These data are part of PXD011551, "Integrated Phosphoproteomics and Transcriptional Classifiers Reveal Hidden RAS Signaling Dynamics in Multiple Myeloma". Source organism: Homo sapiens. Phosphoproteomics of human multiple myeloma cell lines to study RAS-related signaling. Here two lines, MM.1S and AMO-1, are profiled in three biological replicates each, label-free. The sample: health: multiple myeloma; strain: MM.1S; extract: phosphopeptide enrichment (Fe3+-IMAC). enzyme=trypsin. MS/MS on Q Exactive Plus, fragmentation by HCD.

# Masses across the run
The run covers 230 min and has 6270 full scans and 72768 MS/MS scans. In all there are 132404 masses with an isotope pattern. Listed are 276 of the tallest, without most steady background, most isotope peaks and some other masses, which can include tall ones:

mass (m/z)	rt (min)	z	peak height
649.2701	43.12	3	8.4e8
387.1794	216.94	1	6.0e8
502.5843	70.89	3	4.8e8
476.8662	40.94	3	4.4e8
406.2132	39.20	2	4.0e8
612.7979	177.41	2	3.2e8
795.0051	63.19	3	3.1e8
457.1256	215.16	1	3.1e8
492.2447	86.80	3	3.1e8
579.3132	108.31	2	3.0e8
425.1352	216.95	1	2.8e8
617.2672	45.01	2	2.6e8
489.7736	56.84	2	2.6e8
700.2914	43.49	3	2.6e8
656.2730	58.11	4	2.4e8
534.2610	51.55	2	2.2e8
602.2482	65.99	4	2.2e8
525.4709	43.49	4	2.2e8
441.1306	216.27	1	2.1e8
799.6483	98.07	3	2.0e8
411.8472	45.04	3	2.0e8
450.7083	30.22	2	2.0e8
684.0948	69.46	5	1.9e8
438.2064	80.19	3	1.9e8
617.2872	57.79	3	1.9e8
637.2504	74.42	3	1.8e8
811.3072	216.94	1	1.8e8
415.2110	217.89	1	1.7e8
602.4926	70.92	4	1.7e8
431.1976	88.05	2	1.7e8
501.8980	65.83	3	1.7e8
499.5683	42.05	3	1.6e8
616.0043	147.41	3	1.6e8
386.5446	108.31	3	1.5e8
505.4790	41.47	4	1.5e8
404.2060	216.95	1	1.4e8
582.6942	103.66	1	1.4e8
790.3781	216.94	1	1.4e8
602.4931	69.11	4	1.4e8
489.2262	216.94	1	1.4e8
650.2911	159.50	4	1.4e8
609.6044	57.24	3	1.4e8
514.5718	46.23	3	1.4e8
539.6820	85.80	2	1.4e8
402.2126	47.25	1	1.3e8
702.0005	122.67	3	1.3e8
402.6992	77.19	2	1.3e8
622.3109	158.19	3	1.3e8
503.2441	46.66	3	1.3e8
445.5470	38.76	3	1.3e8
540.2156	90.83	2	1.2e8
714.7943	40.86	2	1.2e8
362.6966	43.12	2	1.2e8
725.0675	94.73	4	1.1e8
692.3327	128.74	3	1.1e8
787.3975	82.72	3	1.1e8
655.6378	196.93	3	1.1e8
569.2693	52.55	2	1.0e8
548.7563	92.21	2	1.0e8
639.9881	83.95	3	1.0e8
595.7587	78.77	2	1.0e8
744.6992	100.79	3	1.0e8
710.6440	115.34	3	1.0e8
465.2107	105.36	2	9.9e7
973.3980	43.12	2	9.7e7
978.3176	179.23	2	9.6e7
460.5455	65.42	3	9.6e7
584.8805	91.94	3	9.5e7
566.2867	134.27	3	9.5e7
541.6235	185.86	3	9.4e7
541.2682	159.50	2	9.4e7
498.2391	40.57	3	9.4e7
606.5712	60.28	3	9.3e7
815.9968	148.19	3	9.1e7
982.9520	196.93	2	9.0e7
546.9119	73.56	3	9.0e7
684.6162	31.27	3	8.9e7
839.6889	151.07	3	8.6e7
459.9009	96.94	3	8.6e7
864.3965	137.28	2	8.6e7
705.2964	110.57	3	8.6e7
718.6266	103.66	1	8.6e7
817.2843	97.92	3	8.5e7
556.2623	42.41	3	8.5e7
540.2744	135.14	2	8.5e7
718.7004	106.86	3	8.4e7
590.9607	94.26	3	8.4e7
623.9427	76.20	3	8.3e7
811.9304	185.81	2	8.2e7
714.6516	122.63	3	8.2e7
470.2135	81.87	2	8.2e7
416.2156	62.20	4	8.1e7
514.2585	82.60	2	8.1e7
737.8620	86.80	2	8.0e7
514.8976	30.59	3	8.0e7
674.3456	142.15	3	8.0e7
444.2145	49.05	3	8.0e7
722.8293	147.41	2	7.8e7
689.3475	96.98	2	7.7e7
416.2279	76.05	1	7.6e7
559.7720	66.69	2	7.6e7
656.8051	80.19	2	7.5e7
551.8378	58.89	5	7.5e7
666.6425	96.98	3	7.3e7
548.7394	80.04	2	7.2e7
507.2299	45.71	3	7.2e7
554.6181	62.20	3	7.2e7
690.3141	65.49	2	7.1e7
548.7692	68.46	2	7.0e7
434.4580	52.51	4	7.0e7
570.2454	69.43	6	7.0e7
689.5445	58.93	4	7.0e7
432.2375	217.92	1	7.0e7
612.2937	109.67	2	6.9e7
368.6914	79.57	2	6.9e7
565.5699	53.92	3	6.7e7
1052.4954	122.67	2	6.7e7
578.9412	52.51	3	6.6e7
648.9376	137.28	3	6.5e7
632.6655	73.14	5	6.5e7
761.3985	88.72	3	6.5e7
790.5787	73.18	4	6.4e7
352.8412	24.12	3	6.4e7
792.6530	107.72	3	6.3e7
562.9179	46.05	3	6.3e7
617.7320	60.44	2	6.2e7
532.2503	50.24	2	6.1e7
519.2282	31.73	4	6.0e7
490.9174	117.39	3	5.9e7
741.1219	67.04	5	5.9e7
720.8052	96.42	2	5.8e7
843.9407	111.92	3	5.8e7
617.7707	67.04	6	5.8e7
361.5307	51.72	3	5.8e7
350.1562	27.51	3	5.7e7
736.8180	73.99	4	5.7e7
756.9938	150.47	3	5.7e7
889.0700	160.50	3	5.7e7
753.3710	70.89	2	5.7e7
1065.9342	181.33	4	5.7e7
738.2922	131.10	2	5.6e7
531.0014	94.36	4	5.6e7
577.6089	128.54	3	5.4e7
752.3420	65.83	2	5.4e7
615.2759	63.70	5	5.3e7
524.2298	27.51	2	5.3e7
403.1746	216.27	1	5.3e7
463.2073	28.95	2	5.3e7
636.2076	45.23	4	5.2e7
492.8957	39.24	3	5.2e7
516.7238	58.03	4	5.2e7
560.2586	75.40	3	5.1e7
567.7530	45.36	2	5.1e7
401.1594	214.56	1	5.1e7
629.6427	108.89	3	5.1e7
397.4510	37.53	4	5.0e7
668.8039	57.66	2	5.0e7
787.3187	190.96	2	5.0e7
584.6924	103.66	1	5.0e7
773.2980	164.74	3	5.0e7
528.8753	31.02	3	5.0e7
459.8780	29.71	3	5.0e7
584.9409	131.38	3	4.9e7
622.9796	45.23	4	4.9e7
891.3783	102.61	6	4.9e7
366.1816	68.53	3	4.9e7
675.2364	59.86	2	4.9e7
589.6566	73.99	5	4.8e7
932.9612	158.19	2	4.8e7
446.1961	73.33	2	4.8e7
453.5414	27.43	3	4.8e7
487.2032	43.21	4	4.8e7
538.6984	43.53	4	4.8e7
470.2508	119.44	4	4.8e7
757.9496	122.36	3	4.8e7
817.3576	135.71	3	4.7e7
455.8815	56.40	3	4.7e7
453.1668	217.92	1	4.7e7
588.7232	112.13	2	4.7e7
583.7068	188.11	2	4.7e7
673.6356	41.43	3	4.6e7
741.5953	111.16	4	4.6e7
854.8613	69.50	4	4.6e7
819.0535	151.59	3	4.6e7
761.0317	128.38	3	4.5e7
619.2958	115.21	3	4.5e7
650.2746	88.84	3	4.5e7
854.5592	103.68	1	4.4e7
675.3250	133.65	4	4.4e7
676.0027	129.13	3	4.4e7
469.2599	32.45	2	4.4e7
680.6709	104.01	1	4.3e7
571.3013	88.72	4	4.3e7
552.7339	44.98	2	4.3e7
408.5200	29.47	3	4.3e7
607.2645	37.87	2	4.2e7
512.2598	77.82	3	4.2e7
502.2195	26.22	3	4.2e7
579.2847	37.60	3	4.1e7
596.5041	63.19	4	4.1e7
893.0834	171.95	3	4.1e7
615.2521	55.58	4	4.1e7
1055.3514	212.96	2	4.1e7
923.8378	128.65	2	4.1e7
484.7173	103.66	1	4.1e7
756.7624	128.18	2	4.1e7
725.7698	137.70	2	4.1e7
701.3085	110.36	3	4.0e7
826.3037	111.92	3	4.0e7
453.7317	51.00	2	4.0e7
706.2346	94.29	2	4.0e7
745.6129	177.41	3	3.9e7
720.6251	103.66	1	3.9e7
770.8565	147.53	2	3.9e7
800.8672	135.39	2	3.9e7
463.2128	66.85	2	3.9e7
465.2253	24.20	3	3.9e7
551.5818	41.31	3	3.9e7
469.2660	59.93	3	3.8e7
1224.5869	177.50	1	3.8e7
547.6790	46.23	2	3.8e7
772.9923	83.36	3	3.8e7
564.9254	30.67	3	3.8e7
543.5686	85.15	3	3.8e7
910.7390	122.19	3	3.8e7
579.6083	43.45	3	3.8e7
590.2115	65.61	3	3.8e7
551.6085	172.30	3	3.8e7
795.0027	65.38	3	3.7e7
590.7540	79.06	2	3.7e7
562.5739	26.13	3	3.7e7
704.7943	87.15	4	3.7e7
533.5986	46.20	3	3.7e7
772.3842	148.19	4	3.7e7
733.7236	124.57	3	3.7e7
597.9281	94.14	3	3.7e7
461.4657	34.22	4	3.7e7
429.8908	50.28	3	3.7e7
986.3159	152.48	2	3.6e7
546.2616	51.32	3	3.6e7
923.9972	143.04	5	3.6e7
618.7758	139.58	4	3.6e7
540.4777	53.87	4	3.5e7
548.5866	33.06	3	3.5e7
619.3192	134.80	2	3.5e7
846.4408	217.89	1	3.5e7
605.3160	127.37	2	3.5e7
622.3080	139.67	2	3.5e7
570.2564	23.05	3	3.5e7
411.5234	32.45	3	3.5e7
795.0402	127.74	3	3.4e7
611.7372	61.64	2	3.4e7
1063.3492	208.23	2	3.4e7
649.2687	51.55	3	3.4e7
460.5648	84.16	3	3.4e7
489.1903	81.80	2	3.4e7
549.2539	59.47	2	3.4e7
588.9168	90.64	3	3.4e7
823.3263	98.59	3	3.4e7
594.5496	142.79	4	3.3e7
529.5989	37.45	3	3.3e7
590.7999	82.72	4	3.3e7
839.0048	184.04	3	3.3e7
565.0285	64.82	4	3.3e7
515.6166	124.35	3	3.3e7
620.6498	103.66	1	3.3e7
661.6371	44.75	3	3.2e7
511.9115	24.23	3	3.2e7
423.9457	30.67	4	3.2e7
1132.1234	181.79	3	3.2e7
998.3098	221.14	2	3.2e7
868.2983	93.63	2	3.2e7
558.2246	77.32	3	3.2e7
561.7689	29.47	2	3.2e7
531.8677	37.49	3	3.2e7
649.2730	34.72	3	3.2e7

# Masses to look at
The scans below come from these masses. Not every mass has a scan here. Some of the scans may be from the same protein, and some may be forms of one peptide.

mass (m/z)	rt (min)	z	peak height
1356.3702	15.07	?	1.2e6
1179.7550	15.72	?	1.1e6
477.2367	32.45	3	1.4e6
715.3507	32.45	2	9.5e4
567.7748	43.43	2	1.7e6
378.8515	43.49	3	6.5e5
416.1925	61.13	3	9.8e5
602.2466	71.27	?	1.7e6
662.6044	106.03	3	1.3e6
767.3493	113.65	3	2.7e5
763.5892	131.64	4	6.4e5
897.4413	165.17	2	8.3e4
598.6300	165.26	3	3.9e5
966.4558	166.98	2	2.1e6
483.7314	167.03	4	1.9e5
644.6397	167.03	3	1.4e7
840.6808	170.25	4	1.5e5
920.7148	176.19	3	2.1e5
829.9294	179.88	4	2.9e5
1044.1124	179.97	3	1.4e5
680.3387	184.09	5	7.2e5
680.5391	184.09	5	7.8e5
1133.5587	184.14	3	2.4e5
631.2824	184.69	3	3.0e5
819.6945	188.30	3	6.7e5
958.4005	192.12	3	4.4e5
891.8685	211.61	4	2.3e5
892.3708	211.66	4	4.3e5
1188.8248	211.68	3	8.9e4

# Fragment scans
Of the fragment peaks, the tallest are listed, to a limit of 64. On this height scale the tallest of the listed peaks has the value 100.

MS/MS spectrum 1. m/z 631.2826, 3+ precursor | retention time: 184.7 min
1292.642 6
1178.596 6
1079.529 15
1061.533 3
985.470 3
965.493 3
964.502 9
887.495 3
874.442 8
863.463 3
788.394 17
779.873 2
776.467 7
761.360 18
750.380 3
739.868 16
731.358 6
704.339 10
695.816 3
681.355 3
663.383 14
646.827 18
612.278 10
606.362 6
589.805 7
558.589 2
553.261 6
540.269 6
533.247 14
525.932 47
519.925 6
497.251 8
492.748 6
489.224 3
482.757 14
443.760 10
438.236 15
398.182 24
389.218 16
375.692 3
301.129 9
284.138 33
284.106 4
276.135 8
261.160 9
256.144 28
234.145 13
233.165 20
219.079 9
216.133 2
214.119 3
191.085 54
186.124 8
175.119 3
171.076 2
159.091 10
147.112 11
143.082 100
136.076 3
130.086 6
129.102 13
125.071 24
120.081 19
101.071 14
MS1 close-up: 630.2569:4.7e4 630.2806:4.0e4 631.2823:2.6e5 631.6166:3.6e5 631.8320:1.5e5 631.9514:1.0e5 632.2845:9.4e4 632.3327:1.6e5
Assigned peaks: 120.081 = immonium F, 129.102 = y1-H2O, 130.086 = y1-NH3, 147.112 = y1, 159.091 = immonium W, 191.085 = a2, 216.133 = y2-H2O, 219.079 = b2, 234.145 = y2, 375.692 = y7-H3PO4++, 398.182 = int PWN, 438.236 = y4, 482.757 = y9-H3PO4++, 497.251 = int PWNV, 540.269 = y10-H3PO4++, 553.261 = y5, 558.589 = y14+++, 589.805 = y11-H3PO4++, 612.278 = int PWNVD, 646.827 = y12-H3PO4++, 681.355 = y6, 695.816 = y12++, 739.868 = y13-H3PO4++, 750.380 = y7-H3PO4, 788.394 = y14-H3PO4++, 863.463 = y8-H3PO4, 964.502 = y9-H3PO4, 1079.529 = y10-H3PO4, 1178.596 = y11-H3PO4, 1292.642 = y12-H3PO4
Suggested sequence: SMPWNVDTLS[Phospho]KDGFSK
Estimated probability: 95%
Protein: Hsp90 co-chaperone Cdc37 (CDC37, Q16543)

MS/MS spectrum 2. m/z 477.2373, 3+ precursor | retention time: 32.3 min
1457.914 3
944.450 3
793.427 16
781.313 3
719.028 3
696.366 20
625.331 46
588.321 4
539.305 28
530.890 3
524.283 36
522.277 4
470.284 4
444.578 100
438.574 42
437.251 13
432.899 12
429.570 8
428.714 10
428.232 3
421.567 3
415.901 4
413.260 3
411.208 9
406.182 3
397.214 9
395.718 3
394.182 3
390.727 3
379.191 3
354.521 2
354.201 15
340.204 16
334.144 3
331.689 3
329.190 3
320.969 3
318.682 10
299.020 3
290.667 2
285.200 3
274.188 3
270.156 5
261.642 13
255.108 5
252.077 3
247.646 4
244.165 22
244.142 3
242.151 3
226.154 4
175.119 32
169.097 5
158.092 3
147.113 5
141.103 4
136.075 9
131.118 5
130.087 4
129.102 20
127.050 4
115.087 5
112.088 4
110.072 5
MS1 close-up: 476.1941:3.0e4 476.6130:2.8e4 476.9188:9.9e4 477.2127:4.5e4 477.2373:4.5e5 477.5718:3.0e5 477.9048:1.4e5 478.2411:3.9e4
Assigned peaks: 112.088 = immonium R-NH3, 127.050 = b2-H3PO4, 136.075 = immonium Y, 141.103 = int PA-CO, 158.092 = y1-NH3, 169.097 = int PA, 175.119 = y1, 226.154 = int KP, 255.108 = b3-H3PO4, 270.156 = b5-H3PO4++, 274.188 = y2, 318.682 = b6-H3PO4++, 354.201 = b7-H3PO4++, 394.182 = b7-H2O++, 397.214 = y7++, 411.208 = b4-H3PO4, 413.260 = int QRK, 437.251 = y3, 444.578 = p-H3PO4+++, 470.284 = int GQRK, 524.283 = y4, 625.331 = y5, 696.366 = y6, 793.427 = y7
Suggested sequence: S[Phospho]GQRKPATSYVR
Estimated probability: 99%
Protein: Large ribosomal subunit protein eL28 (RPL28, P46779)

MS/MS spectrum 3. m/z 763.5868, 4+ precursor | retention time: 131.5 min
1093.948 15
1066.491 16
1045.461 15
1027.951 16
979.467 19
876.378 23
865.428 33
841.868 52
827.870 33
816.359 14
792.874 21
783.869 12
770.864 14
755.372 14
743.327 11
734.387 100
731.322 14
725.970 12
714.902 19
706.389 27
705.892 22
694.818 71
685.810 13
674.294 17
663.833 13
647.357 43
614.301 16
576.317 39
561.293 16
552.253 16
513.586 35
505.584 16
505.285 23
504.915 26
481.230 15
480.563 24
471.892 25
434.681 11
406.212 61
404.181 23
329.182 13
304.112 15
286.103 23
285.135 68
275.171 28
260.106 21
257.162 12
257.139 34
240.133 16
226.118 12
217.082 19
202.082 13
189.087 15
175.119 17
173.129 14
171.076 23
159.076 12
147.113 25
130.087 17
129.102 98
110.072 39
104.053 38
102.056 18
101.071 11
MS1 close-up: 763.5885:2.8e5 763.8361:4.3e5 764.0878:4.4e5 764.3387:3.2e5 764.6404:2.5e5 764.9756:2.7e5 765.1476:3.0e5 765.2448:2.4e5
Assigned peaks: 101.071 = immonium Q, 104.053 = immonium M, 110.072 = immonium H, 129.102 = y1-H2O, 130.087 = y1-NH3, 147.113 = y1, 159.076 = int AS, 171.076 = int ST-H2O, 189.087 = int ST, 202.082 = int SN, 217.082 = int TD, 257.139 = a2, 257.162 = y2-H2O, 260.106 = int MQ, 275.171 = y2, 285.135 = b2, 286.103 = int STD-H2O, 304.112 = int STD, 329.182 = int SAAV, 404.181 = b3-H2O, 406.212 = y3, 434.681 = b7++, 481.230 = y9-H2O++, 505.285 = y4, 552.253 = b9-H2O++, 576.317 = y5, 647.357 = y6, 694.818 = b12-H3PO4++, 734.387 = y7, 792.874 = b14-H3PO4++, 841.868 = b14++, 865.428 = y8, 876.378 = b15-H2O++, 979.467 = y9, 1066.491 = y10, 1093.948 = b19++
Suggested sequence: HFHASQC[Carbamidomethyl]PRPTS[Phospho]PVSTDSNMSAAVMQK
Estimated probability: 80%
Competing matches: HFHASQC[Carbamidomethyl]PRPT[Phospho]SPVSTDSNMSAAVMQK (10%); HFHAS[Phospho]QC[Carbamidomethyl]PRPTSPVSTDSNMSAAVMQK (10%)
Positional isomers that this scan does not fully resolve.
Protein: Roundabout homolog 1 (ROBO1, Q9Y6N7)

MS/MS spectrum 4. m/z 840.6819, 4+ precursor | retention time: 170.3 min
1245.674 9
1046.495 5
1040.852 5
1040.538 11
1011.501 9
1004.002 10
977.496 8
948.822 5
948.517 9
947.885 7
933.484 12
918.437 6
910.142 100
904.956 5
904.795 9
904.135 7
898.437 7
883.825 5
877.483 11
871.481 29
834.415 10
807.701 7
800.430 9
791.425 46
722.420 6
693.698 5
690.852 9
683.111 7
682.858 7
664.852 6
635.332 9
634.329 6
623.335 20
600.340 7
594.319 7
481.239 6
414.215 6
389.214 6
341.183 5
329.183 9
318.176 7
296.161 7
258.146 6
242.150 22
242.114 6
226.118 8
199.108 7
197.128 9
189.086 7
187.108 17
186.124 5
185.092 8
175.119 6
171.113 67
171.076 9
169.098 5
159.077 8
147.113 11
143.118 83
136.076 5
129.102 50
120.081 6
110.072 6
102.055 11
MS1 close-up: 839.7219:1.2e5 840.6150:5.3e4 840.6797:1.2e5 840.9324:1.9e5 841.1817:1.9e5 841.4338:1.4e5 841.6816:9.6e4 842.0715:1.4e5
Assigned peaks: 129.102 = y1-H2O, 143.118 = a2, 147.113 = y1, 159.077 = int AS, 169.098 = int VS-H2O, 171.076 = int ST-H2O, 171.113 = b2, 185.092 = int PS, 187.108 = int VS, 189.086 = int ST, 197.128 = int PV, 199.108 = int PT, 242.150 = b3, 296.161 = int PPT, 318.176 = y3, 329.183 = b4, 389.214 = y4, 481.239 = int PPTAN, 623.335 = y13++, 664.852 = y14-H3PO4++, 834.415 = y9, 904.956 = y18++, 910.142 = y27+++, 933.484 = y10, 977.496 = y29+++, 1004.002 = y20++, 1245.674 = y13
Suggested sequence: GIASTSDPPTANIKPTPVVST[Phospho]PSKVTAAAMAGNK
Estimated probability: 75%
Competing matches: GIASTSDPPTANIKPTPVVS[Phospho]TPSKVTAAAMAGNK (10%)
Positional isomers that this scan does not fully resolve.
Protein: Nucleoprotein TPR (TPR, P12270)

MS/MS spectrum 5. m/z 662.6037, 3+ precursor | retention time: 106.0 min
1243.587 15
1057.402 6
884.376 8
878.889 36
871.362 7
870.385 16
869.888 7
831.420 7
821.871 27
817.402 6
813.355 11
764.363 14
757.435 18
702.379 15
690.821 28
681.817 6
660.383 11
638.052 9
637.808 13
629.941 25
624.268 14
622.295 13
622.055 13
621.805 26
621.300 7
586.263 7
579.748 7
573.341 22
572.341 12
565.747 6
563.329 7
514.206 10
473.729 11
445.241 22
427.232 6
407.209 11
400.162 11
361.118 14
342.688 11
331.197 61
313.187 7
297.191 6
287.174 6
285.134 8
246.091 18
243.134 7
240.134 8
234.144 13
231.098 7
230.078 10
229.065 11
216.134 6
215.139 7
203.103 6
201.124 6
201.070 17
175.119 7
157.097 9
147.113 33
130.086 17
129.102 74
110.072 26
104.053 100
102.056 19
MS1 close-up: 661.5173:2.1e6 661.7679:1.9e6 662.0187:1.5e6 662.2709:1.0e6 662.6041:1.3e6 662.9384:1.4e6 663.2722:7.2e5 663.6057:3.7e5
Assigned peaks: 102.056 = immonium E, 104.053 = immonium M, 110.072 = immonium H, 129.102 = y1-H2O, 130.086 = y1-NH3, 147.113 = y1, 157.097 = y3-H2O++, 216.134 = y2-H2O, 229.065 = b2-NH3, 230.078 = int ND, 234.144 = y2, 246.091 = b2, 285.134 = int FH, 287.174 = y5++, 313.187 = y3-H2O, 331.197 = y3, 342.688 = y6-H2O++, 361.118 = b3, 400.162 = int DFH, 407.209 = y7-H2O++, 427.232 = y4-H2O, 445.241 = y4, 473.729 = y8++, 514.206 = int NDFH, 565.747 = y10-H3PO4++, 573.341 = y5, 622.295 = y11-H3PO4++, 629.941 = p-H3PO4+++, 690.821 = y12-H3PO4++, 702.379 = y6, 764.363 = y13-H3PO4++, 813.355 = y13++, 821.871 = y14-H3PO4++, 831.420 = y7, 871.362 = b15-H3PO4++, 878.889 = y15-H3PO4++, 1057.402 = b9-H3PO4, 1243.587 = y11-H3PO4
Suggested sequence: MNDFHIS[Phospho]DDEEKNPSK
Estimated probability: 99%
Protein: Microtubule-associated protein 9 (MAP9, Q49MG5)

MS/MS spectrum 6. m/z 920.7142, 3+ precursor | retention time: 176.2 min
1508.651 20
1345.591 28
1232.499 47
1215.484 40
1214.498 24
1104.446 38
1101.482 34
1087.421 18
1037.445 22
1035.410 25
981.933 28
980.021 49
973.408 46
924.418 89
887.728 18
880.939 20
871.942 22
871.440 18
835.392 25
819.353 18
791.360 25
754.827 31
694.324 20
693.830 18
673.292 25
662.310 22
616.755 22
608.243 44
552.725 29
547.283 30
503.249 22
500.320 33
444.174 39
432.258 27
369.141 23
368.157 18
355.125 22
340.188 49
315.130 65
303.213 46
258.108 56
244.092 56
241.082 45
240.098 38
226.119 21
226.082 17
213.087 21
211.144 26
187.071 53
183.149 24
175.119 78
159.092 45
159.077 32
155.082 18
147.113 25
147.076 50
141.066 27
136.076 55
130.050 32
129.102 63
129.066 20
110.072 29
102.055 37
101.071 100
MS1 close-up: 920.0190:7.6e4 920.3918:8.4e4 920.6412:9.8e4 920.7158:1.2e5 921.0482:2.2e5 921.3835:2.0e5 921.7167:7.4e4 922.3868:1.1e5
Assigned peaks: 101.071 = immonium Q, 102.055 = immonium E, 136.076 = immonium Y, 159.077 = a2, 175.119 = y1, 183.149 = int PL-CO, 187.071 = b2, 211.144 = int PL, 213.087 = int DP, 240.098 = int QE-H2O, 244.092 = int DQ, 258.108 = int QE, 303.213 = y2, 315.130 = b3, 340.188 = int PLE, 432.258 = y3, 444.174 = b4, 503.249 = int PLEY, 547.283 = y4, 552.725 = y9-H3PO4++, 616.755 = y10-H3PO4++, 662.310 = y5, 673.292 = y11-H3PO4++, 754.827 = y12-H3PO4++, 791.360 = y6, 819.353 = y13-H3PO4++, 924.418 = y15-H3PO4++, 973.408 = y15++, 981.933 = y16-H3PO4++, 1104.446 = y9-H3PO4, 1214.498 = y19-H2O++, 1232.499 = y10-H3PO4, 1345.591 = y11-H3PO4, 1508.651 = y12-H3PO4
Suggested sequence: ADQEQQDPLEYLQS[Phospho]DEEDDEKR
Estimated probability: 99%
Protein: Zinc finger protein 367 (ZNF367, Q7RTV3)

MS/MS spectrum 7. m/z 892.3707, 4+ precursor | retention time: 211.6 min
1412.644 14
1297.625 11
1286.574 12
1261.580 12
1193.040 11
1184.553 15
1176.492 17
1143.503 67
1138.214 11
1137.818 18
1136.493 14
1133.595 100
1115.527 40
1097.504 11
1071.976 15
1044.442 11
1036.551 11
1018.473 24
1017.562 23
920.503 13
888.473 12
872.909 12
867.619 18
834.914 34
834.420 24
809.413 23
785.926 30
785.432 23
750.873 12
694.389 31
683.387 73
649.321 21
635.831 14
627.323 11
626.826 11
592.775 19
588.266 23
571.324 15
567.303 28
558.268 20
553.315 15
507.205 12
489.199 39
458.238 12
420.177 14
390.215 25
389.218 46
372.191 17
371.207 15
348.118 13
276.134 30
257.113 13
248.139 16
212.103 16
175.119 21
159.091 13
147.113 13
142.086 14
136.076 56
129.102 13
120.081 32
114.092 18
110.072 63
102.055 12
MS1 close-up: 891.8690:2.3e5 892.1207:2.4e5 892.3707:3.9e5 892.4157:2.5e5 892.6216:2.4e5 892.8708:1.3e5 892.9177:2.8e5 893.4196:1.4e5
Assigned peaks: 102.055 = immonium E, 110.072 = immonium H, 120.081 = immonium F, 136.076 = immonium Y, 159.091 = immonium W, 175.119 = y1, 567.303 = y10++, 626.826 = y11-H2O++, 627.323 = y11-NH3++, 635.831 = y11++, 694.389 = y6, 750.873 = y13++, 809.413 = y7, 872.909 = y15++, 1036.551 = y9, 1071.976 = y19-H3PO4++, 1097.504 = b9-H3PO4, 1133.595 = y10, 1136.493 = y20-H3PO4++, 1176.492 = y20-H2O++, 1193.040 = y21-H3PO4++, 1261.580 = y22-H3PO4++
Suggested sequence: VDYS[Phospho]VWDHIEVS[Phospho]DDEDETHPNIDTASLFR isolated at M+2
Estimated probability: 85%
Protein: Hsp90 co-chaperone Cdc37 (CDC37, Q16543)

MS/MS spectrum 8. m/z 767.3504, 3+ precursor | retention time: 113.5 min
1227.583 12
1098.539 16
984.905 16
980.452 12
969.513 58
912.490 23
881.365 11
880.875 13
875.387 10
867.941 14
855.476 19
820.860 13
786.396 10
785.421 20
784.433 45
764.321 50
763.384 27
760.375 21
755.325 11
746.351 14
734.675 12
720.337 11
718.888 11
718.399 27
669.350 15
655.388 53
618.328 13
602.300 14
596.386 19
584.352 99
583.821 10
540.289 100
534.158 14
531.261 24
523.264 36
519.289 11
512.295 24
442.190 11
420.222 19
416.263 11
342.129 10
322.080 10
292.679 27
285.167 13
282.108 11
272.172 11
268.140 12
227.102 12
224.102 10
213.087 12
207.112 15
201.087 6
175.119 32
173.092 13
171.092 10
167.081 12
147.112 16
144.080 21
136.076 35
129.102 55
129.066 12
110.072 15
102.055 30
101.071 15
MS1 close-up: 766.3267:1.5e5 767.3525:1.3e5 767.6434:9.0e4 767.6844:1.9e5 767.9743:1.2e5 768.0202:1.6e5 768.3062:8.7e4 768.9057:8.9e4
Assigned peaks: 101.071 = a1, 102.055 = immonium E, 129.066 = int GA, 173.092 = int AE-CO, 175.119 = y1, 201.087 = int AE, 213.087 = int PD, 268.140 = b2-NH3, 285.167 = b2, 292.679 = y6++, 322.080 = int PGS[Phospho], 342.129 = int PDE, 416.263 = y4, 512.295 = a5, 523.264 = b5-NH3, 534.158 = int PGS[Phospho]PD, 540.289 = b5, 584.352 = y6, 655.388 = y7, 720.337 = y15++, 763.384 = b8-H3PO4, 784.433 = y8, 855.476 = y9, 880.875 = y18++, 912.490 = y10, 969.513 = y11
Suggested sequence: QRSPAPGS[Phospho]PDEEGGAEAPAAGIR
Estimated probability: 99%
Protein: Synemin (SYNM, O15061)

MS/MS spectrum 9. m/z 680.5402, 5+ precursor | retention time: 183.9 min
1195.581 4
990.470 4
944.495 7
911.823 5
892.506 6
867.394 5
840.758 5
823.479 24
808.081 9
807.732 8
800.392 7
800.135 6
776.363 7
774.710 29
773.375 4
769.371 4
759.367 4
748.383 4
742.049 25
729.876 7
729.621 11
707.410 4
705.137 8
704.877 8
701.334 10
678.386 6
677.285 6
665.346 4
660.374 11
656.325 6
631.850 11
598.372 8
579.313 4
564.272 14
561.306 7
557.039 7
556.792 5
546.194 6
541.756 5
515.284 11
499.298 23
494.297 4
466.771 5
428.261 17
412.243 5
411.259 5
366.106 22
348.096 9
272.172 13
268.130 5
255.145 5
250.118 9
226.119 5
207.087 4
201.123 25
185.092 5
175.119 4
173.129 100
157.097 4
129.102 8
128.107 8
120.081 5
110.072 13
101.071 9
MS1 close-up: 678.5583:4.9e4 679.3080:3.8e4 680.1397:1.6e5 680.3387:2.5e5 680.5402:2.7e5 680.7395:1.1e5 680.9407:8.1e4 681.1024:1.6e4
Assigned peaks: 101.071 = immonium Q, 110.072 = immonium H, 120.081 = immonium F, 129.102 = int GV-CO, 157.097 = int GV, 173.129 = a2, 175.119 = y1, 185.092 = int PS, 201.123 = b2, 226.119 = int PQ, 255.145 = y2-NH3, 272.172 = y2, 348.096 = int PST[Phospho]-H2O, 366.106 = int PST[Phospho], 411.259 = int PTLV, 412.243 = y8++, 428.261 = y4, 499.298 = y5, 515.284 = y10-H3PO4++, 564.272 = y10++, 598.372 = y6, 774.710 = y21+++, 807.732 = y22+++, 823.479 = y8, 840.758 = y23+++, 892.506 = y9-H3PO4, 990.470 = y9, 1195.581 = b22-NH3++
Suggested sequence: TVPST[Phospho]PTLVVPHRTDGFAEAIHS[Phospho]PQVAGVPR isolated at M+2
Estimated probability: 50%
Competing matches: TVPS[Phospho]TPTLVVPHRTDGFAEAIHS[Phospho]PQVAGVPR isolated at M+2 (20%); TVPSTPT[Phospho]LVVPHRTDGFAEAIHS[Phospho]PQVAGVPR isolated at M+2 (10%); TVPSTPTLVVPHRT[Phospho]DGFAEAIHS[Phospho]PQVAGVPR isolated at M+2 (10%)
Positional isomers that this scan does not fully resolve.
Protein: Nucleoprotein TPR (TPR, P12270)

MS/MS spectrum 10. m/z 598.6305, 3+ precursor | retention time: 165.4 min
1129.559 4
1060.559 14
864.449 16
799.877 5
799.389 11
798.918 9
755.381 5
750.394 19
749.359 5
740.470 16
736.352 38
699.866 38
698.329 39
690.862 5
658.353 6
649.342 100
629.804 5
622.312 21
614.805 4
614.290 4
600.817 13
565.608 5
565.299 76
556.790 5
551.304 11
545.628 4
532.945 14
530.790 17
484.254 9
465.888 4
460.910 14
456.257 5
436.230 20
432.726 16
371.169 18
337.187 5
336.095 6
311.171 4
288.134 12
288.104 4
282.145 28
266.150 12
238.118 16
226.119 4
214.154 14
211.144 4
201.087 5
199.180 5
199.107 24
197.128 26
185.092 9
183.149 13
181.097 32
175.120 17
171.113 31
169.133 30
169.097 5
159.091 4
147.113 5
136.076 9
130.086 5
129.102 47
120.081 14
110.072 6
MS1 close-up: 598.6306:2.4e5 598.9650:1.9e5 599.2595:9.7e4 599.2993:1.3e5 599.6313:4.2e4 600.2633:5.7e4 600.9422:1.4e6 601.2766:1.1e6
Assigned peaks: 120.081 = immonium F, 159.091 = immonium W, 169.097 = int PA, 169.133 = a2, 171.113 = int PT-CO, 175.120 = y1, 181.097 = int PT-H2O, 197.128 = b2, 199.107 = int PT, 336.095 = int PAS[Phospho], 432.726 = y7++, 436.230 = y4, 530.790 = y9++, 565.299 = y10-H3PO4++, 565.608 = y15+++, 600.817 = y11-H3PO4++, 614.290 = y10++, 622.312 = y5, 649.342 = y12-H3PO4++, 698.329 = y12++, 699.866 = y13-H3PO4++, 736.352 = y6, 750.394 = y14-H3PO4++, 798.918 = y15-H3PO4++, 799.389 = y14++, 864.449 = y7, 1060.559 = y9
Suggested sequence: VPTTPAS[Phospho]PVKNWGGFR
Estimated probability: 99%
Protein: Protein Jade-1 (JADE1, Q6IE81)

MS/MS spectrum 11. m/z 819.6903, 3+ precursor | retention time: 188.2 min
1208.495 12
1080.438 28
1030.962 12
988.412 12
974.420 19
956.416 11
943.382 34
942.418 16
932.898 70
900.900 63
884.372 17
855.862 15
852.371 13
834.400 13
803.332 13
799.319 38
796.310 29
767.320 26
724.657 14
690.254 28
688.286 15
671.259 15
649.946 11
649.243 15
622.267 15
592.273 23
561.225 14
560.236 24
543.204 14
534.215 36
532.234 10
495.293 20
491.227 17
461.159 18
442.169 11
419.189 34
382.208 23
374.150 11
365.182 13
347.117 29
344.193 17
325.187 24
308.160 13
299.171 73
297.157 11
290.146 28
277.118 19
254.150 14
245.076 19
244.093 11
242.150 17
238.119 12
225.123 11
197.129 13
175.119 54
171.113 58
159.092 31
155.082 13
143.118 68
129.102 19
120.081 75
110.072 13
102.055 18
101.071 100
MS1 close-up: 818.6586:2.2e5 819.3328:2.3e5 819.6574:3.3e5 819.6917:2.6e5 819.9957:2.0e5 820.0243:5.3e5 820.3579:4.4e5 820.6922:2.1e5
Assigned peaks: 101.071 = immonium Q, 102.055 = immonium E, 110.072 = immonium H, 120.081 = immonium F, 143.118 = a2, 155.082 = int PG, 171.113 = b2, 175.119 = y1, 242.150 = int LQ, 245.076 = int DE, 290.146 = y2, 299.171 = b3, 325.187 = int PGIG, 382.208 = int PGIGG, 419.189 = y3, 495.293 = b5-H3PO4, 534.215 = y4, 649.243 = y5, 767.320 = y13-CH4SO++, 796.310 = y6, 799.319 = y13++, 852.371 = y15-CH4SO++, 855.862 = y14++, 884.372 = y15++, 900.900 = y16-CH4SO++, 932.898 = y16++, 943.382 = y7, 974.420 = y17-H3PO4++, 1030.962 = y18-H3PO4++, 1080.438 = y8, 1208.495 = y9
Suggested sequence: GLQLT[Phospho]PGIGGM[Oxidation]QQHFFDDEDR
Estimated probability: 99%
Protein: Nucleoprotein TPR (TPR, P12270)

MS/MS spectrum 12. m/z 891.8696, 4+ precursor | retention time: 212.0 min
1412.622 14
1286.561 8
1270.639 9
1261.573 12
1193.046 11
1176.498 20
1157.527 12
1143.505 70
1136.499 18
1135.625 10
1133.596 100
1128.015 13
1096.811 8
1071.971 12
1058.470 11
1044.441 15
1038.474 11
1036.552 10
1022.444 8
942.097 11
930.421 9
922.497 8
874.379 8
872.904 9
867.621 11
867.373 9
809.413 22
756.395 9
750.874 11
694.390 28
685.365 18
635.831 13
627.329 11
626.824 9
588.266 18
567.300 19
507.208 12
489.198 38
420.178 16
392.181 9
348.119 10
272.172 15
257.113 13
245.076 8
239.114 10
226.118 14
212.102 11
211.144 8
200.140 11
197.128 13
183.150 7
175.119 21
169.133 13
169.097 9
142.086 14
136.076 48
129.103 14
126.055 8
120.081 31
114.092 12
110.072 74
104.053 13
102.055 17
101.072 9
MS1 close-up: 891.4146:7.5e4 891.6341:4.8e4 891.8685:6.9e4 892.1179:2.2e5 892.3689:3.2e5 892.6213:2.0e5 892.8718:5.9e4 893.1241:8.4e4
Assigned peaks: 102.055 = immonium E, 110.072 = immonium H, 120.081 = immonium F, 136.076 = immonium Y, 175.119 = y1, 212.102 = int PN, 239.114 = int TH, 245.076 = int DE, 567.300 = y10++, 626.824 = y11-H2O++, 627.329 = y11-H2O++ M+1, 635.831 = y11++, 694.390 = y6, 750.874 = y13++, 809.413 = y7, 867.373 = p-H3PO4++++, 867.621 = p-H3PO4++++ M+1, 872.904 = y15++, 922.497 = y8, 930.421 = y16++, 1022.444 = y18-H3PO4++, 1036.552 = y9, 1071.971 = y19-H3PO4++, 1133.596 = y10, 1136.499 = y20-H3PO4++, 1176.498 = y20-H2O++, 1193.046 = y21-H3PO4++, 1261.573 = y22-H3PO4++, 1270.639 = y11
Suggested sequence: VDYS[Phospho]VWDHIEVS[Phospho]DDEDETHPNIDTASLFR
Estimated probability: 85%
Competing matches: VDY[Phospho]SVWDHIEVS[Phospho]DDEDETHPNIDTASLFR (15%)
Positional isomers that this scan does not fully resolve.
Protein: Hsp90 co-chaperone Cdc37 (CDC37, Q16543)

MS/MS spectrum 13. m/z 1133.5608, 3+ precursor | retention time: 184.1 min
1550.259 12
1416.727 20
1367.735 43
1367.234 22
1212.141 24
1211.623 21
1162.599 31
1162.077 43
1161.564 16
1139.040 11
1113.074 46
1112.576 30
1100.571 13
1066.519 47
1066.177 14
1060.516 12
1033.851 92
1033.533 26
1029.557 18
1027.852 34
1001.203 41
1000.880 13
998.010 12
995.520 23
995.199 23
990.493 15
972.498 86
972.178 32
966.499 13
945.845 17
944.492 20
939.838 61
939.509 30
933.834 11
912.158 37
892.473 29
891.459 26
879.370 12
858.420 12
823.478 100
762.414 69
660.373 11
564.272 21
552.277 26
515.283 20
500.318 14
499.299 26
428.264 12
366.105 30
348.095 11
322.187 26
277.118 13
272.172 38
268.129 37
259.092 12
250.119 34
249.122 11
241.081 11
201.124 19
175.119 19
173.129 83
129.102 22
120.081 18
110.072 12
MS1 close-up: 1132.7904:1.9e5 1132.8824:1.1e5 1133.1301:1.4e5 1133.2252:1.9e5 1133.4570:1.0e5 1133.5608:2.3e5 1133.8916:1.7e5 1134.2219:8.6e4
Assigned peaks: 110.072 = immonium H, 120.081 = immonium F, 173.129 = a2, 175.119 = y1, 201.124 = b2, 272.172 = y2, 322.187 = int AIH, 348.095 = int PST[Phospho]-H2O, 366.105 = int PST[Phospho], 428.264 = y4, 499.299 = y5, 515.283 = y10-H3PO4++, 564.272 = y10++, 823.478 = y8, 858.420 = y16++, 995.520 = y19-H3PO4++, 1029.557 = y10-H3PO4, 1066.177 = y29+++, 1066.519 = y29+++ M+1, 1112.576 = y21-H3PO4++, 1113.074 = y21-H3PO4++ M+1, 1161.564 = y21++, 1367.234 = y26-H3PO4++, 1367.735 = y26-H3PO4++ M+1, 1550.259 = y28++
Suggested sequence: TVPST[Phospho]PTLVVPHRTDGFAEAIHS[Phospho]PQVAGVPR isolated at M+2
Estimated probability: 55%
Competing matches: TVPS[Phospho]TPTLVVPHRTDGFAEAIHS[Phospho]PQVAGVPR isolated at M+2 (25%); T[Phospho]VPSTPTLVVPHRTDGFAEAIHS[Phospho]PQVAGVPR isolated at M+2 (5%)
Positional isomers that this scan does not fully resolve.
Protein: Nucleoprotein TPR (TPR, P12270)

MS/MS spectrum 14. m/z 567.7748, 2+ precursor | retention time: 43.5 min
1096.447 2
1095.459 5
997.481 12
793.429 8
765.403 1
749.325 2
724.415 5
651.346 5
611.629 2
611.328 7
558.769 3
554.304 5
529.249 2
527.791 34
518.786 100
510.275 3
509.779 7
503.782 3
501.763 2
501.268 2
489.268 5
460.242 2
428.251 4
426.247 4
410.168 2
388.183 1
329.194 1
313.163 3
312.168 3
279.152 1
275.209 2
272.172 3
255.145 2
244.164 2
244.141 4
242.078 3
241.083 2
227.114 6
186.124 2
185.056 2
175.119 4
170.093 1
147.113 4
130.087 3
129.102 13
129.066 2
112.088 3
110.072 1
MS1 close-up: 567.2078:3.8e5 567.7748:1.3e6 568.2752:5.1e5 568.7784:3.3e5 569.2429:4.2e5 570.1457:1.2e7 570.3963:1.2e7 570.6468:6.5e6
Assigned peaks: 112.088 = immonium R-NH3, 129.066 = int GA, 175.119 = y1, 227.114 = b2-NH3, 244.141 = b2, 255.145 = y2-NH3, 272.172 = y2, 312.168 = y3-NH3, 313.163 = b3-H3PO4, 329.194 = y3, 426.247 = b4-H3PO4, 518.786 = p-H3PO4++, 554.304 = y6, 558.769 = p-H2O++, 611.328 = y7, 724.415 = y8, 765.403 = b9-H3PO4, 793.429 = y9-H3PO4
Suggested sequence: SRS[Phospho]LGPGAGPR
Estimated probability: 99%
Protein: Endonuclease III-like protein 1 (NTHL1, P78549)

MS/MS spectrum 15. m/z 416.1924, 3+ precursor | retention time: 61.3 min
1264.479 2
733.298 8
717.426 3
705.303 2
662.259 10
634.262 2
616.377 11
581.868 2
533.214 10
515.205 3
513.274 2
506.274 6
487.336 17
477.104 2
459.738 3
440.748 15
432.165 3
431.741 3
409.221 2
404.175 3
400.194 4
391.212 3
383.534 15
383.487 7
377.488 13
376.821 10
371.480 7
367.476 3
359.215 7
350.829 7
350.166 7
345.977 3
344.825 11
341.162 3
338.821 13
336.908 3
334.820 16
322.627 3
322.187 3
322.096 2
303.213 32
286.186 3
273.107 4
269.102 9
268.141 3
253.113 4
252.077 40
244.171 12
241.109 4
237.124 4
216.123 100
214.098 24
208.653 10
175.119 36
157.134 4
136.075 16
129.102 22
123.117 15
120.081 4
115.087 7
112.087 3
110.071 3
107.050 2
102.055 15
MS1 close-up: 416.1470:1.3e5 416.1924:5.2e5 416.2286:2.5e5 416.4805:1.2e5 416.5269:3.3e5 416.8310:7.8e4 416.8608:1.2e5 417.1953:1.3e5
Assigned peaks: no assignments
Suggested sequence: no peptide assigned

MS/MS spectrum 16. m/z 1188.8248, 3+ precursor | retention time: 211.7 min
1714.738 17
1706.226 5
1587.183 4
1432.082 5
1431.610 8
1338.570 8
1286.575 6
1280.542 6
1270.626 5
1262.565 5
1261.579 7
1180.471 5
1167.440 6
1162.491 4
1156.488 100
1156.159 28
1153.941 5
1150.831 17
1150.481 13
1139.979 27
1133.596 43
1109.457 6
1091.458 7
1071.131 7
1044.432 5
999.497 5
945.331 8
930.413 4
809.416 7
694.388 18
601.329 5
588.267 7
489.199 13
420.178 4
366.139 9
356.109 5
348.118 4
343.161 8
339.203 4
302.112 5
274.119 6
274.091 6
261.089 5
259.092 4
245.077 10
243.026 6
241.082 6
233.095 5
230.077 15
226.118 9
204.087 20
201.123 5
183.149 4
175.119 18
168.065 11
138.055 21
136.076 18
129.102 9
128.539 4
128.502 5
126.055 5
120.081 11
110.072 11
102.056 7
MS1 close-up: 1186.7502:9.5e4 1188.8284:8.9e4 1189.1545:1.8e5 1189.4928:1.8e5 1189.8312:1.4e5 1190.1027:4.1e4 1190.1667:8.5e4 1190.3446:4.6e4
Assigned peaks: 102.056 = immonium E, 110.072 = immonium H, 120.081 = immonium F, 136.076 = immonium Y, 175.119 = y1, 343.161 = int NID, 694.388 = y6, 809.416 = y7, 945.331 = b7, 1133.596 = y10, 1156.159 = p-H3PO4+++, 1156.488 = p-H3PO4+++ M+1, 1167.440 = b19-H3PO4++, 1261.579 = y22-H3PO4++
Suggested sequence: VDYS[Phospho]VWDHIEVS[Phospho]DDEDETHPNIDTASLFR
Estimated probability: 35%
Competing matches: VDY[Phospho]SVWDHIEVS[Phospho]DDEDETHPNIDTASLFR (20%)
Positional isomers that this scan does not fully resolve.
Protein: Hsp90 co-chaperone Cdc37 (CDC37, Q16543), if the peptide is right

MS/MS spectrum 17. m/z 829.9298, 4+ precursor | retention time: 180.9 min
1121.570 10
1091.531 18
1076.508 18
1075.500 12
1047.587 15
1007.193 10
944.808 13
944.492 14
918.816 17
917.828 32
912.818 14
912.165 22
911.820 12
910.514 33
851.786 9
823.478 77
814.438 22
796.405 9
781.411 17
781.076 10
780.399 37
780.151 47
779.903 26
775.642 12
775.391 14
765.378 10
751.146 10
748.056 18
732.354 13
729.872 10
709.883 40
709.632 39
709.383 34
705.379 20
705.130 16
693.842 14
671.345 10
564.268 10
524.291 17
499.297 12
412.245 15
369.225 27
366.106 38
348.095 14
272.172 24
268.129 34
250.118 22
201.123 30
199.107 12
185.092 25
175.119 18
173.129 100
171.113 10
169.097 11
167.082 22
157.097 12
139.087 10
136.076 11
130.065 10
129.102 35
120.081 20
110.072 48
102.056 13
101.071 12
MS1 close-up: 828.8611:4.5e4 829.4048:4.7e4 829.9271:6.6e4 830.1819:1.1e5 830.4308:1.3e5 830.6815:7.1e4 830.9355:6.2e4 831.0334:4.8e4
Assigned peaks: 101.071 = immonium Q, 102.056 = immonium E, 110.072 = immonium H, 120.081 = immonium F, 173.129 = a2, 175.119 = y1, 201.123 = b2, 272.172 = y2, 348.095 = int PST[Phospho]-H2O, 366.106 = int PST[Phospho], 412.245 = y8++, 499.297 = y5, 524.291 = y10++, 748.056 = y21+++, 775.391 = b14-NH3++, 779.903 = y29++++, 780.151 = y29++++ M+1, 780.399 = y29++++ M+2, 781.076 = y22+++, 781.411 = y15-NH3++, 823.478 = y8, 851.786 = y24+++, 910.514 = y9, 917.828 = y26+++, 1007.193 = y28+++, 1047.587 = y10, 1121.570 = y21++
Suggested sequence: TVPST[Phospho]PTLVVPHRTDGFAEAIHSPQVAGVPR
Estimated probability: 50%
Competing matches: TVPS[Phospho]TPTLVVPHRTDGFAEAIHSPQVAGVPR (25%); TVPSTPT[Phospho]LVVPHRTDGFAEAIHSPQVAGVPR (10%)
Positional isomers that this scan does not fully resolve.
Protein: Nucleoprotein TPR (TPR, P12270)

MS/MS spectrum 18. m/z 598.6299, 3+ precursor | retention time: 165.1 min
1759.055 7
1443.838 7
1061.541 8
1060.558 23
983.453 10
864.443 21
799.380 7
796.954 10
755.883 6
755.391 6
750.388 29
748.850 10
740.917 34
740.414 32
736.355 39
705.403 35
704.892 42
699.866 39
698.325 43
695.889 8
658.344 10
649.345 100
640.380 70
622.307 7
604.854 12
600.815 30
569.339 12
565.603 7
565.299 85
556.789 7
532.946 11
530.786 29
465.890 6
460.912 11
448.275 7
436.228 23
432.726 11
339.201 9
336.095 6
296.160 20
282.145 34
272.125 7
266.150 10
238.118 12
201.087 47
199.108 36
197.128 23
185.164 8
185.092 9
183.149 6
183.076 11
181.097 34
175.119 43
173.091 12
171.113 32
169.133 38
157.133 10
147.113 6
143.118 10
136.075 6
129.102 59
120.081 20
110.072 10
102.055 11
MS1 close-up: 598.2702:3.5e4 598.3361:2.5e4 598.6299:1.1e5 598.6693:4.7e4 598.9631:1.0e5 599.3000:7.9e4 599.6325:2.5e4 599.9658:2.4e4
Same precursor as scan 10 and at about the same time. Shared peaks include scan 10's y6, y7, y7++, y9, y9++, y12++, y14++ and y15+++.
Assigned peaks: 120.081 = immonium F, 169.133 = a2, 171.113 = int PT-CO, 175.119 = y1, 181.097 = int PT-H2O, 197.128 = b2, 199.108 = int PT, 336.095 = int PAS[Phospho], 432.726 = y7++, 436.228 = y4, 530.786 = y9++, 565.299 = y10-H3PO4++, 565.603 = y15+++, 600.815 = y11-H3PO4++, 622.307 = y5, 649.345 = y12-H3PO4++, 698.325 = y12++, 699.866 = y13-H3PO4++, 736.355 = y6, 748.850 = y13++, 750.388 = y14-H3PO4++, 799.380 = y14++, 864.443 = y7, 1060.558 = y9
Suggested sequence: VPTTPAS[Phospho]PVKNWGGFR
Estimated probability: 99%
Protein: Protein Jade-1 (JADE1, Q6IE81)

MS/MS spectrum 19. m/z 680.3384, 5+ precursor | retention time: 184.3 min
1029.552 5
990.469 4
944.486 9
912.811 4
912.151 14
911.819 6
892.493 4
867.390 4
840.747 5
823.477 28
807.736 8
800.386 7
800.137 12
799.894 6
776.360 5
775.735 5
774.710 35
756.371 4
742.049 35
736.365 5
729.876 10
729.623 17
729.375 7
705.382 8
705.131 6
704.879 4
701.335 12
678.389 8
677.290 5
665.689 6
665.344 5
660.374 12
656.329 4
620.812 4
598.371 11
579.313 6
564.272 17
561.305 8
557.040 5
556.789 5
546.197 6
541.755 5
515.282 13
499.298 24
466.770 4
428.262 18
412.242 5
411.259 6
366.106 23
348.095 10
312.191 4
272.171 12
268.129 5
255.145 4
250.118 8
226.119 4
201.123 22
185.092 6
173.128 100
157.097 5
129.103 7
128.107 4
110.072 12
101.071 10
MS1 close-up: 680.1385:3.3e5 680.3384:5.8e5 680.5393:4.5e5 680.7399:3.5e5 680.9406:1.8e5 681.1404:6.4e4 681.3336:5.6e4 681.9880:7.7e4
Assigned peaks: 101.071 = immonium Q, 110.072 = immonium H, 129.103 = int GV-CO, 157.097 = int GV, 173.128 = a2, 185.092 = int PS, 201.123 = b2, 226.119 = int PQ, 255.145 = y2-NH3, 272.171 = y2, 312.191 = int PTL, 348.095 = int PST[Phospho]-H2O, 366.106 = int PST[Phospho], 411.259 = int PTLV, 412.242 = y8++, 428.262 = y4, 499.298 = y5, 515.282 = y10-H3PO4++, 564.272 = y10++, 598.371 = y6, 620.812 = y11++, 656.329 = y12++, 677.290 = int PST[Phospho]PTL, 756.371 = y14++, 774.710 = y21+++, 807.736 = y22+++, 823.477 = y8, 840.747 = y23+++, 892.493 = y9-H3PO4, 944.486 = y26+++, 990.469 = y9, 1029.552 = y10-H3PO4
Suggested sequence: TVPST[Phospho]PTLVVPHRTDGFAEAIHS[Phospho]PQVAGVPR isolated at M+1
Estimated probability: 55%
Competing matches: TVPS[Phospho]TPTLVVPHRTDGFAEAIHS[Phospho]PQVAGVPR isolated at M+1 (25%); TVPSTPT[Phospho]LVVPHRTDGFAEAIHS[Phospho]PQVAGVPR isolated at M+1 (15%); TVPSTPTLVVPHRT[Phospho]DGFAEAIHS[Phospho]PQVAGVPR isolated at M+1 (5%)
Positional isomers that this scan does not fully resolve.
Protein: Nucleoprotein TPR (TPR, P12270)

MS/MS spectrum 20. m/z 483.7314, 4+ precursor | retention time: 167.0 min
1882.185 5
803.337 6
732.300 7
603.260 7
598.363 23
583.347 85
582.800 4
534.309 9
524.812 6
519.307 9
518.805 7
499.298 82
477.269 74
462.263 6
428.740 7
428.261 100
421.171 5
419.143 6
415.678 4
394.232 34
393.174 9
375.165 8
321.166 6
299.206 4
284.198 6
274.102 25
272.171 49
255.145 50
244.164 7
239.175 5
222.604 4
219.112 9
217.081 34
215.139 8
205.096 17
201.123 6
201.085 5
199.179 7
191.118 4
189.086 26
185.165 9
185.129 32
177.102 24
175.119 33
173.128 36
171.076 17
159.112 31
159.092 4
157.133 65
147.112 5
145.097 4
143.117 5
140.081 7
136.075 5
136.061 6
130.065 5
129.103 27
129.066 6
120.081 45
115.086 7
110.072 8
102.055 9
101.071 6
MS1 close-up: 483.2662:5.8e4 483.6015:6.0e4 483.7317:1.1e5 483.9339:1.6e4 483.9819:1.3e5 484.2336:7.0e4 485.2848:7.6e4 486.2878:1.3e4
Assigned peaks: 101.071 = immonium Q, 102.055 = immonium E, 110.072 = immonium H, 120.081 = immonium F, 129.066 = int AG, 157.133 = int AI-CO, 175.119 = y1, 177.102 = int GF-CO, 185.129 = int AI, 189.086 = a2, 191.118 = int FA-CO, 201.085 = int AE, 205.096 = int GF, 217.081 = b2, 219.112 = int FA, 255.145 = y2-NH3, 272.171 = y2, 274.102 = b3, 393.174 = a4, 421.171 = b4, 428.261 = y4, 499.298 = y5, 598.363 = y6
Suggested sequence: TDGFAEAIHS[Phospho]PQVAGVPR
Estimated probability: 90%
Protein: Nucleoprotein TPR (TPR, P12270)

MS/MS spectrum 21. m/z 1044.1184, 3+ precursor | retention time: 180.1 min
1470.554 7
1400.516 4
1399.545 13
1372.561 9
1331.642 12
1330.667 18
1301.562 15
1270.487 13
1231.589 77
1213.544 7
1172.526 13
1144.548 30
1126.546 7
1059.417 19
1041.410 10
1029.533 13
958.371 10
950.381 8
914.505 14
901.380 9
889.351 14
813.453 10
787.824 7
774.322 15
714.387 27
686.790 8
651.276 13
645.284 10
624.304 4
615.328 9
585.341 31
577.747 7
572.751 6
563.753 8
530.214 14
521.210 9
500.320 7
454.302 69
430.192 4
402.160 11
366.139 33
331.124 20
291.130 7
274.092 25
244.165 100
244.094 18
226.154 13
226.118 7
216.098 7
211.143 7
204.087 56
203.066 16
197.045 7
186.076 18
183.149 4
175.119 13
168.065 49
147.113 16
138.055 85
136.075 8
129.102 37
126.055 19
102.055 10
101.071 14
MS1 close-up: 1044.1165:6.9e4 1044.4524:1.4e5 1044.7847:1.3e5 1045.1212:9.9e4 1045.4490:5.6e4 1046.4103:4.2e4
Assigned peaks: 101.071 = immonium Q, 102.055 = immonium E, 129.102 = y1-H2O, 147.113 = y1, 183.149 = int PL-CO, 203.066 = int SD, 211.143 = int PL, 216.098 = int DQ-CO, 226.154 = y2-H2O, 244.094 = int DQ, 244.165 = y2, 331.124 = int SDQ, 402.160 = int ASDQ, 430.192 = int SDQV, 454.302 = y4, 530.214 = b9-H3PO4++, 585.341 = y5, 645.284 = b5, 651.276 = b11-H3PO4++, 686.790 = b12-H3PO4++, 714.387 = y6, 774.322 = b6, 787.824 = b14-H3PO4++, 813.453 = y7, 889.351 = b7, 901.380 = b16-H3PO4++, 914.505 = y8, 950.381 = b16++, 958.371 = b8-H3PO4, 1029.533 = y9, 1059.417 = b9-H3PO4, 1126.546 = y10-H2O, 1144.548 = y10, 1172.526 = b10-H3PO4, 1231.589 = y11, 1270.487 = b10, 1301.562 = b11-H3PO4, 1330.667 = y12, 1372.561 = y24++, 1399.545 = b11, 1470.554 = b12
Suggested sequence: TREEEEDS[Phospho]TIEASDQVSDDTVEMPLPK
Estimated probability: 85%
Competing matches: TREEEEDST[Phospho]IEASDQVSDDTVEMPLPK (10%)
Positional isomers that this scan does not fully resolve.
Protein: Nucleoprotein TPR (TPR, P12270)

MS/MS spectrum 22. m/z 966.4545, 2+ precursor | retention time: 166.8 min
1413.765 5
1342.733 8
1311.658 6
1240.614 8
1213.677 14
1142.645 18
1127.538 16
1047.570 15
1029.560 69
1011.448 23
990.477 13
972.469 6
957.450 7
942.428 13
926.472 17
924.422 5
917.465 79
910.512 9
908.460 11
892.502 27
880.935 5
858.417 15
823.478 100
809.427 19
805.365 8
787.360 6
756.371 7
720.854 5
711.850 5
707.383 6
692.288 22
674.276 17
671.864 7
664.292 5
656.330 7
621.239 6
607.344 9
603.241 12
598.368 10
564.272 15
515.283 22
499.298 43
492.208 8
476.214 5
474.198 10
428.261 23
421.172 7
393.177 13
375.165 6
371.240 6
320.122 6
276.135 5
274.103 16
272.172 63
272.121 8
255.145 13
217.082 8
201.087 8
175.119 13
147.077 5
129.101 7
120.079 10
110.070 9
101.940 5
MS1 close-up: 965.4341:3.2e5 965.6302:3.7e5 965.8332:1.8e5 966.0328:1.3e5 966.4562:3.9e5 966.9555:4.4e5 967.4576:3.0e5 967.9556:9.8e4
Same neutral mass as scan 20, at another charge and at about the same time. Recurring here: scan 20's b2, b3, b4, y1, y2, y4, y5 and y6.
Assigned peaks: 110.070 = immonium H, 120.079 = immonium F, 175.119 = y1, 201.087 = int AE, 217.082 = b2, 255.145 = y2-NH3, 272.121 = int AEA, 272.172 = y2, 274.103 = b3, 276.135 = int GFA, 320.122 = int DGF, 371.240 = y3, 393.177 = a4, 421.172 = b4, 428.261 = y4, 474.198 = b5-H2O, 492.208 = b5, 499.298 = y5, 515.283 = y10-H3PO4++, 564.272 = y10++, 598.368 = y6, 603.241 = b6-H2O, 607.344 = y12-H3PO4++, 656.330 = y12++, 664.292 = a7, 671.864 = y13-H3PO4++, 674.276 = b7-H2O, 692.288 = b7, 707.383 = y14-H3PO4++, 711.850 = y13-H2O++, 720.854 = y13++, 756.371 = y14++, 787.360 = b8-H2O, 805.365 = b8, 809.427 = y16-H3PO4++, 823.478 = y8, 858.417 = y16++, 892.502 = y9-H3PO4, 917.465 = p-H3PO4++, 924.422 = b9-H2O, 942.428 = b9, 957.450 = p-H2O++, 972.469 = y9-H2O, 990.477 = y9, 1011.448 = b10-H3PO4, 1029.560 = y10-H3PO4, 1127.538 = y10, 1142.645 = y11-H3PO4, 1213.677 = y12-H3PO4, 1240.614 = y11, 1311.658 = y12, 1342.733 = y13-H3PO4, 1413.765 = y14-H3PO4
Suggested sequence: TDGFAEAIHS[Phospho]PQVAGVPR
Estimated probability: 99%
Protein: Nucleoprotein TPR (TPR, P12270)

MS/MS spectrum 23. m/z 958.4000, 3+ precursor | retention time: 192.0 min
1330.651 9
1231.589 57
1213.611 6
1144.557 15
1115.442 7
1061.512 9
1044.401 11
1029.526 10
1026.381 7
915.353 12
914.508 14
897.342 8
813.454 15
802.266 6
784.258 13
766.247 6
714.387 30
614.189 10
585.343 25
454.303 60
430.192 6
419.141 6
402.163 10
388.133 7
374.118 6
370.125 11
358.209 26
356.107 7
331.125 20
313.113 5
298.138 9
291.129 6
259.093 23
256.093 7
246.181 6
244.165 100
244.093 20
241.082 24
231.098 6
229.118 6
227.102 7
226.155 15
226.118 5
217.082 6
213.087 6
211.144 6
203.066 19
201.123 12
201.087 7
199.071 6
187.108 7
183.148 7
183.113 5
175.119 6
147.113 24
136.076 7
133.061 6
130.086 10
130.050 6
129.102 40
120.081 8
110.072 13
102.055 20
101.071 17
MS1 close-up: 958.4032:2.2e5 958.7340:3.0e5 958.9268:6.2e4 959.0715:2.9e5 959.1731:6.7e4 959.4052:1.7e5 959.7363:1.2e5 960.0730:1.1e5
Against scan 21, the neutral mass is about 257.16 Da lighter. Recurring here: scan 21's y5, y6, y7, y8, y9, y10, y11 and y12. Shifted by that mass: that scan's b5 to 388.133 (b3 here).
Assigned peaks: 101.071 = immonium Q, 102.055 = a1, 129.102 = y1-H2O, 130.086 = y1-NH3, 147.113 = y1, 183.113 = int TV-H2O, 183.148 = int PL-CO, 187.108 = int VS, 199.071 = int DT-H2O, 201.087 = int EA, 201.123 = int TV, 203.066 = int SD, 211.144 = int PL, 217.082 = int DT, 226.155 = y2-H2O, 229.118 = int VE, 231.098 = a2, 241.082 = b2-H2O, 244.093 = int DQ, 244.165 = y2, 259.093 = b2, 313.113 = int SDQ-H2O, 331.125 = int SDQ, 356.107 = int EED-H2O, 370.125 = b3-H2O, 374.118 = int EED, 388.133 = b3, 402.163 = int ASDQ, 419.141 = int SDDT, 430.192 = int SDQV, 454.303 = y4, 585.343 = y5, 614.189 = b5-H2O, 714.387 = y6, 813.454 = y7, 914.508 = y8, 915.353 = b8-H3PO4, 1029.526 = y9, 1044.401 = b9-H3PO4, 1115.442 = b10-H3PO4, 1144.557 = y10, 1231.589 = y11, 1330.651 = y12
Suggested sequence: EEEEDS[Phospho]TIEASDQVSDDTVEMPLPK
Estimated probability: 55%
Competing matches: EEEEDSTIEAS[Phospho]DQVSDDTVEMPLPK (20%); EEEEDST[Phospho]IEASDQVSDDTVEMPLPK (20%)
Positional isomers that this scan does not fully resolve.
Protein: Nucleoprotein TPR (TPR, P12270)

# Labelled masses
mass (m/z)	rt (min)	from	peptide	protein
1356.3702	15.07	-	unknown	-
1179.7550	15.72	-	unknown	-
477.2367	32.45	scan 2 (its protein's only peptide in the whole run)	S[Phospho]GQRKPATSYVR	RPL28 (rests on one peptide)
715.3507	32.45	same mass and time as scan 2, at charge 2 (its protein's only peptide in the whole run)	S[Phospho]GQRKPATSYVR	RPL28 (rests on one peptide)
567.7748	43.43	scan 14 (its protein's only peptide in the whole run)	SRS[Phospho]LGPGAGPR	NTHL1 (rests on one peptide)
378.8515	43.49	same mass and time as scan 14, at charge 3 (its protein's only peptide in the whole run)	SRS[Phospho]LGPGAGPR	NTHL1 (rests on one peptide)
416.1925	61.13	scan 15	unknown	-
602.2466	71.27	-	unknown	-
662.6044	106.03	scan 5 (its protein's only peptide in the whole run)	MNDFHIS[Phospho]DDEEKNPSK	MAP9 (rests on one peptide)
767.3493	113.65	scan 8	QRSPAPGS[Phospho]PDEEGGAEAPAAGIR	SYNM
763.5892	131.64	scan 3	HFHASQC[Carbamidomethyl]PRPTS[Phospho]PVSTDSNMSAAVMQK (site uncertain)	ROBO1
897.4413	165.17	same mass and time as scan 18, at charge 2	VPTTPAS[Phospho]PVKNWGGFR	JADE1
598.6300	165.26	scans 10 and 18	VPTTPAS[Phospho]PVKNWGGFR	JADE1
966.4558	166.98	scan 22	TDGFAEAIHS[Phospho]PQVAGVPR	TPR
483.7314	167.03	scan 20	TDGFAEAIHS[Phospho]PQVAGVPR	TPR
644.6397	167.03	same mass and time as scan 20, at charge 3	TDGFAEAIHS[Phospho]PQVAGVPR	TPR
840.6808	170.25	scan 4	GIASTSDPPTANIKPTPVVST[Phospho]PSKVTAAAMAGNK (site uncertain)	TPR
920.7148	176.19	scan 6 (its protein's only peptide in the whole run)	ADQEQQDPLEYLQS[Phospho]DEEDDEKR	ZNF367 (rests on one peptide)
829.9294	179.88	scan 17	TVPST[Phospho]PTLVVPHRTDGFAEAIHSPQVAGVPR (site uncertain)	TPR
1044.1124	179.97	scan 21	TREEEEDS[Phospho]TIEASDQVSDDTVEMPLPK (site uncertain)	TPR
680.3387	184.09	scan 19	TVPST[Phospho]PTLVVPHRTDGFAEAIHS[Phospho]PQVAGVPR isolated at M+1 (site uncertain)	TPR
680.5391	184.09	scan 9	TVPST[Phospho]PTLVVPHRTDGFAEAIHS[Phospho]PQVAGVPR isolated at M+2 (site uncertain)	TPR
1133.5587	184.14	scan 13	TVPST[Phospho]PTLVVPHRTDGFAEAIHS[Phospho]PQVAGVPR isolated at M+2 (site uncertain)	TPR
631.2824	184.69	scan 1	SMPWNVDTLS[Phospho]KDGFSK	CDC37
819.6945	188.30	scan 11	GLQLT[Phospho]PGIGGM[Oxidation]QQHFFDDEDR	TPR
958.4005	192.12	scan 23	EEEEDS[Phospho]TIEASDQVSDDTVEMPLPK (site uncertain)	TPR
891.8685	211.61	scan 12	VDYS[Phospho]VWDHIEVS[Phospho]DDEDETHPNIDTASLFR (site uncertain)	CDC37
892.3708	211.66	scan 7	VDYS[Phospho]VWDHIEVS[Phospho]DDEDETHPNIDTASLFR isolated at M+2	CDC37
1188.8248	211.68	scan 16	VDYS[Phospho]VWDHIEVS[Phospho]DDEDETHPNIDTASLFR (only a guess)	CDC37, if the peptide is right

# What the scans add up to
- Scans 1, 7 and 12: 2 peptides of Hsp90 co-chaperone Cdc37 (CDC37, Q16543). These scans cover residues 2-30 and 111-126 of its 378 residues. Scan 16 may belong here too.
- Scans 4, 9, 11, 13, 17, 19, 20, 21, 22 and 23: 6 peptides of Nucleoprotein TPR (TPR, P12270). These scans cover residues 1657-1690, 1831-1857 and 2112-2163 of its 2363 residues.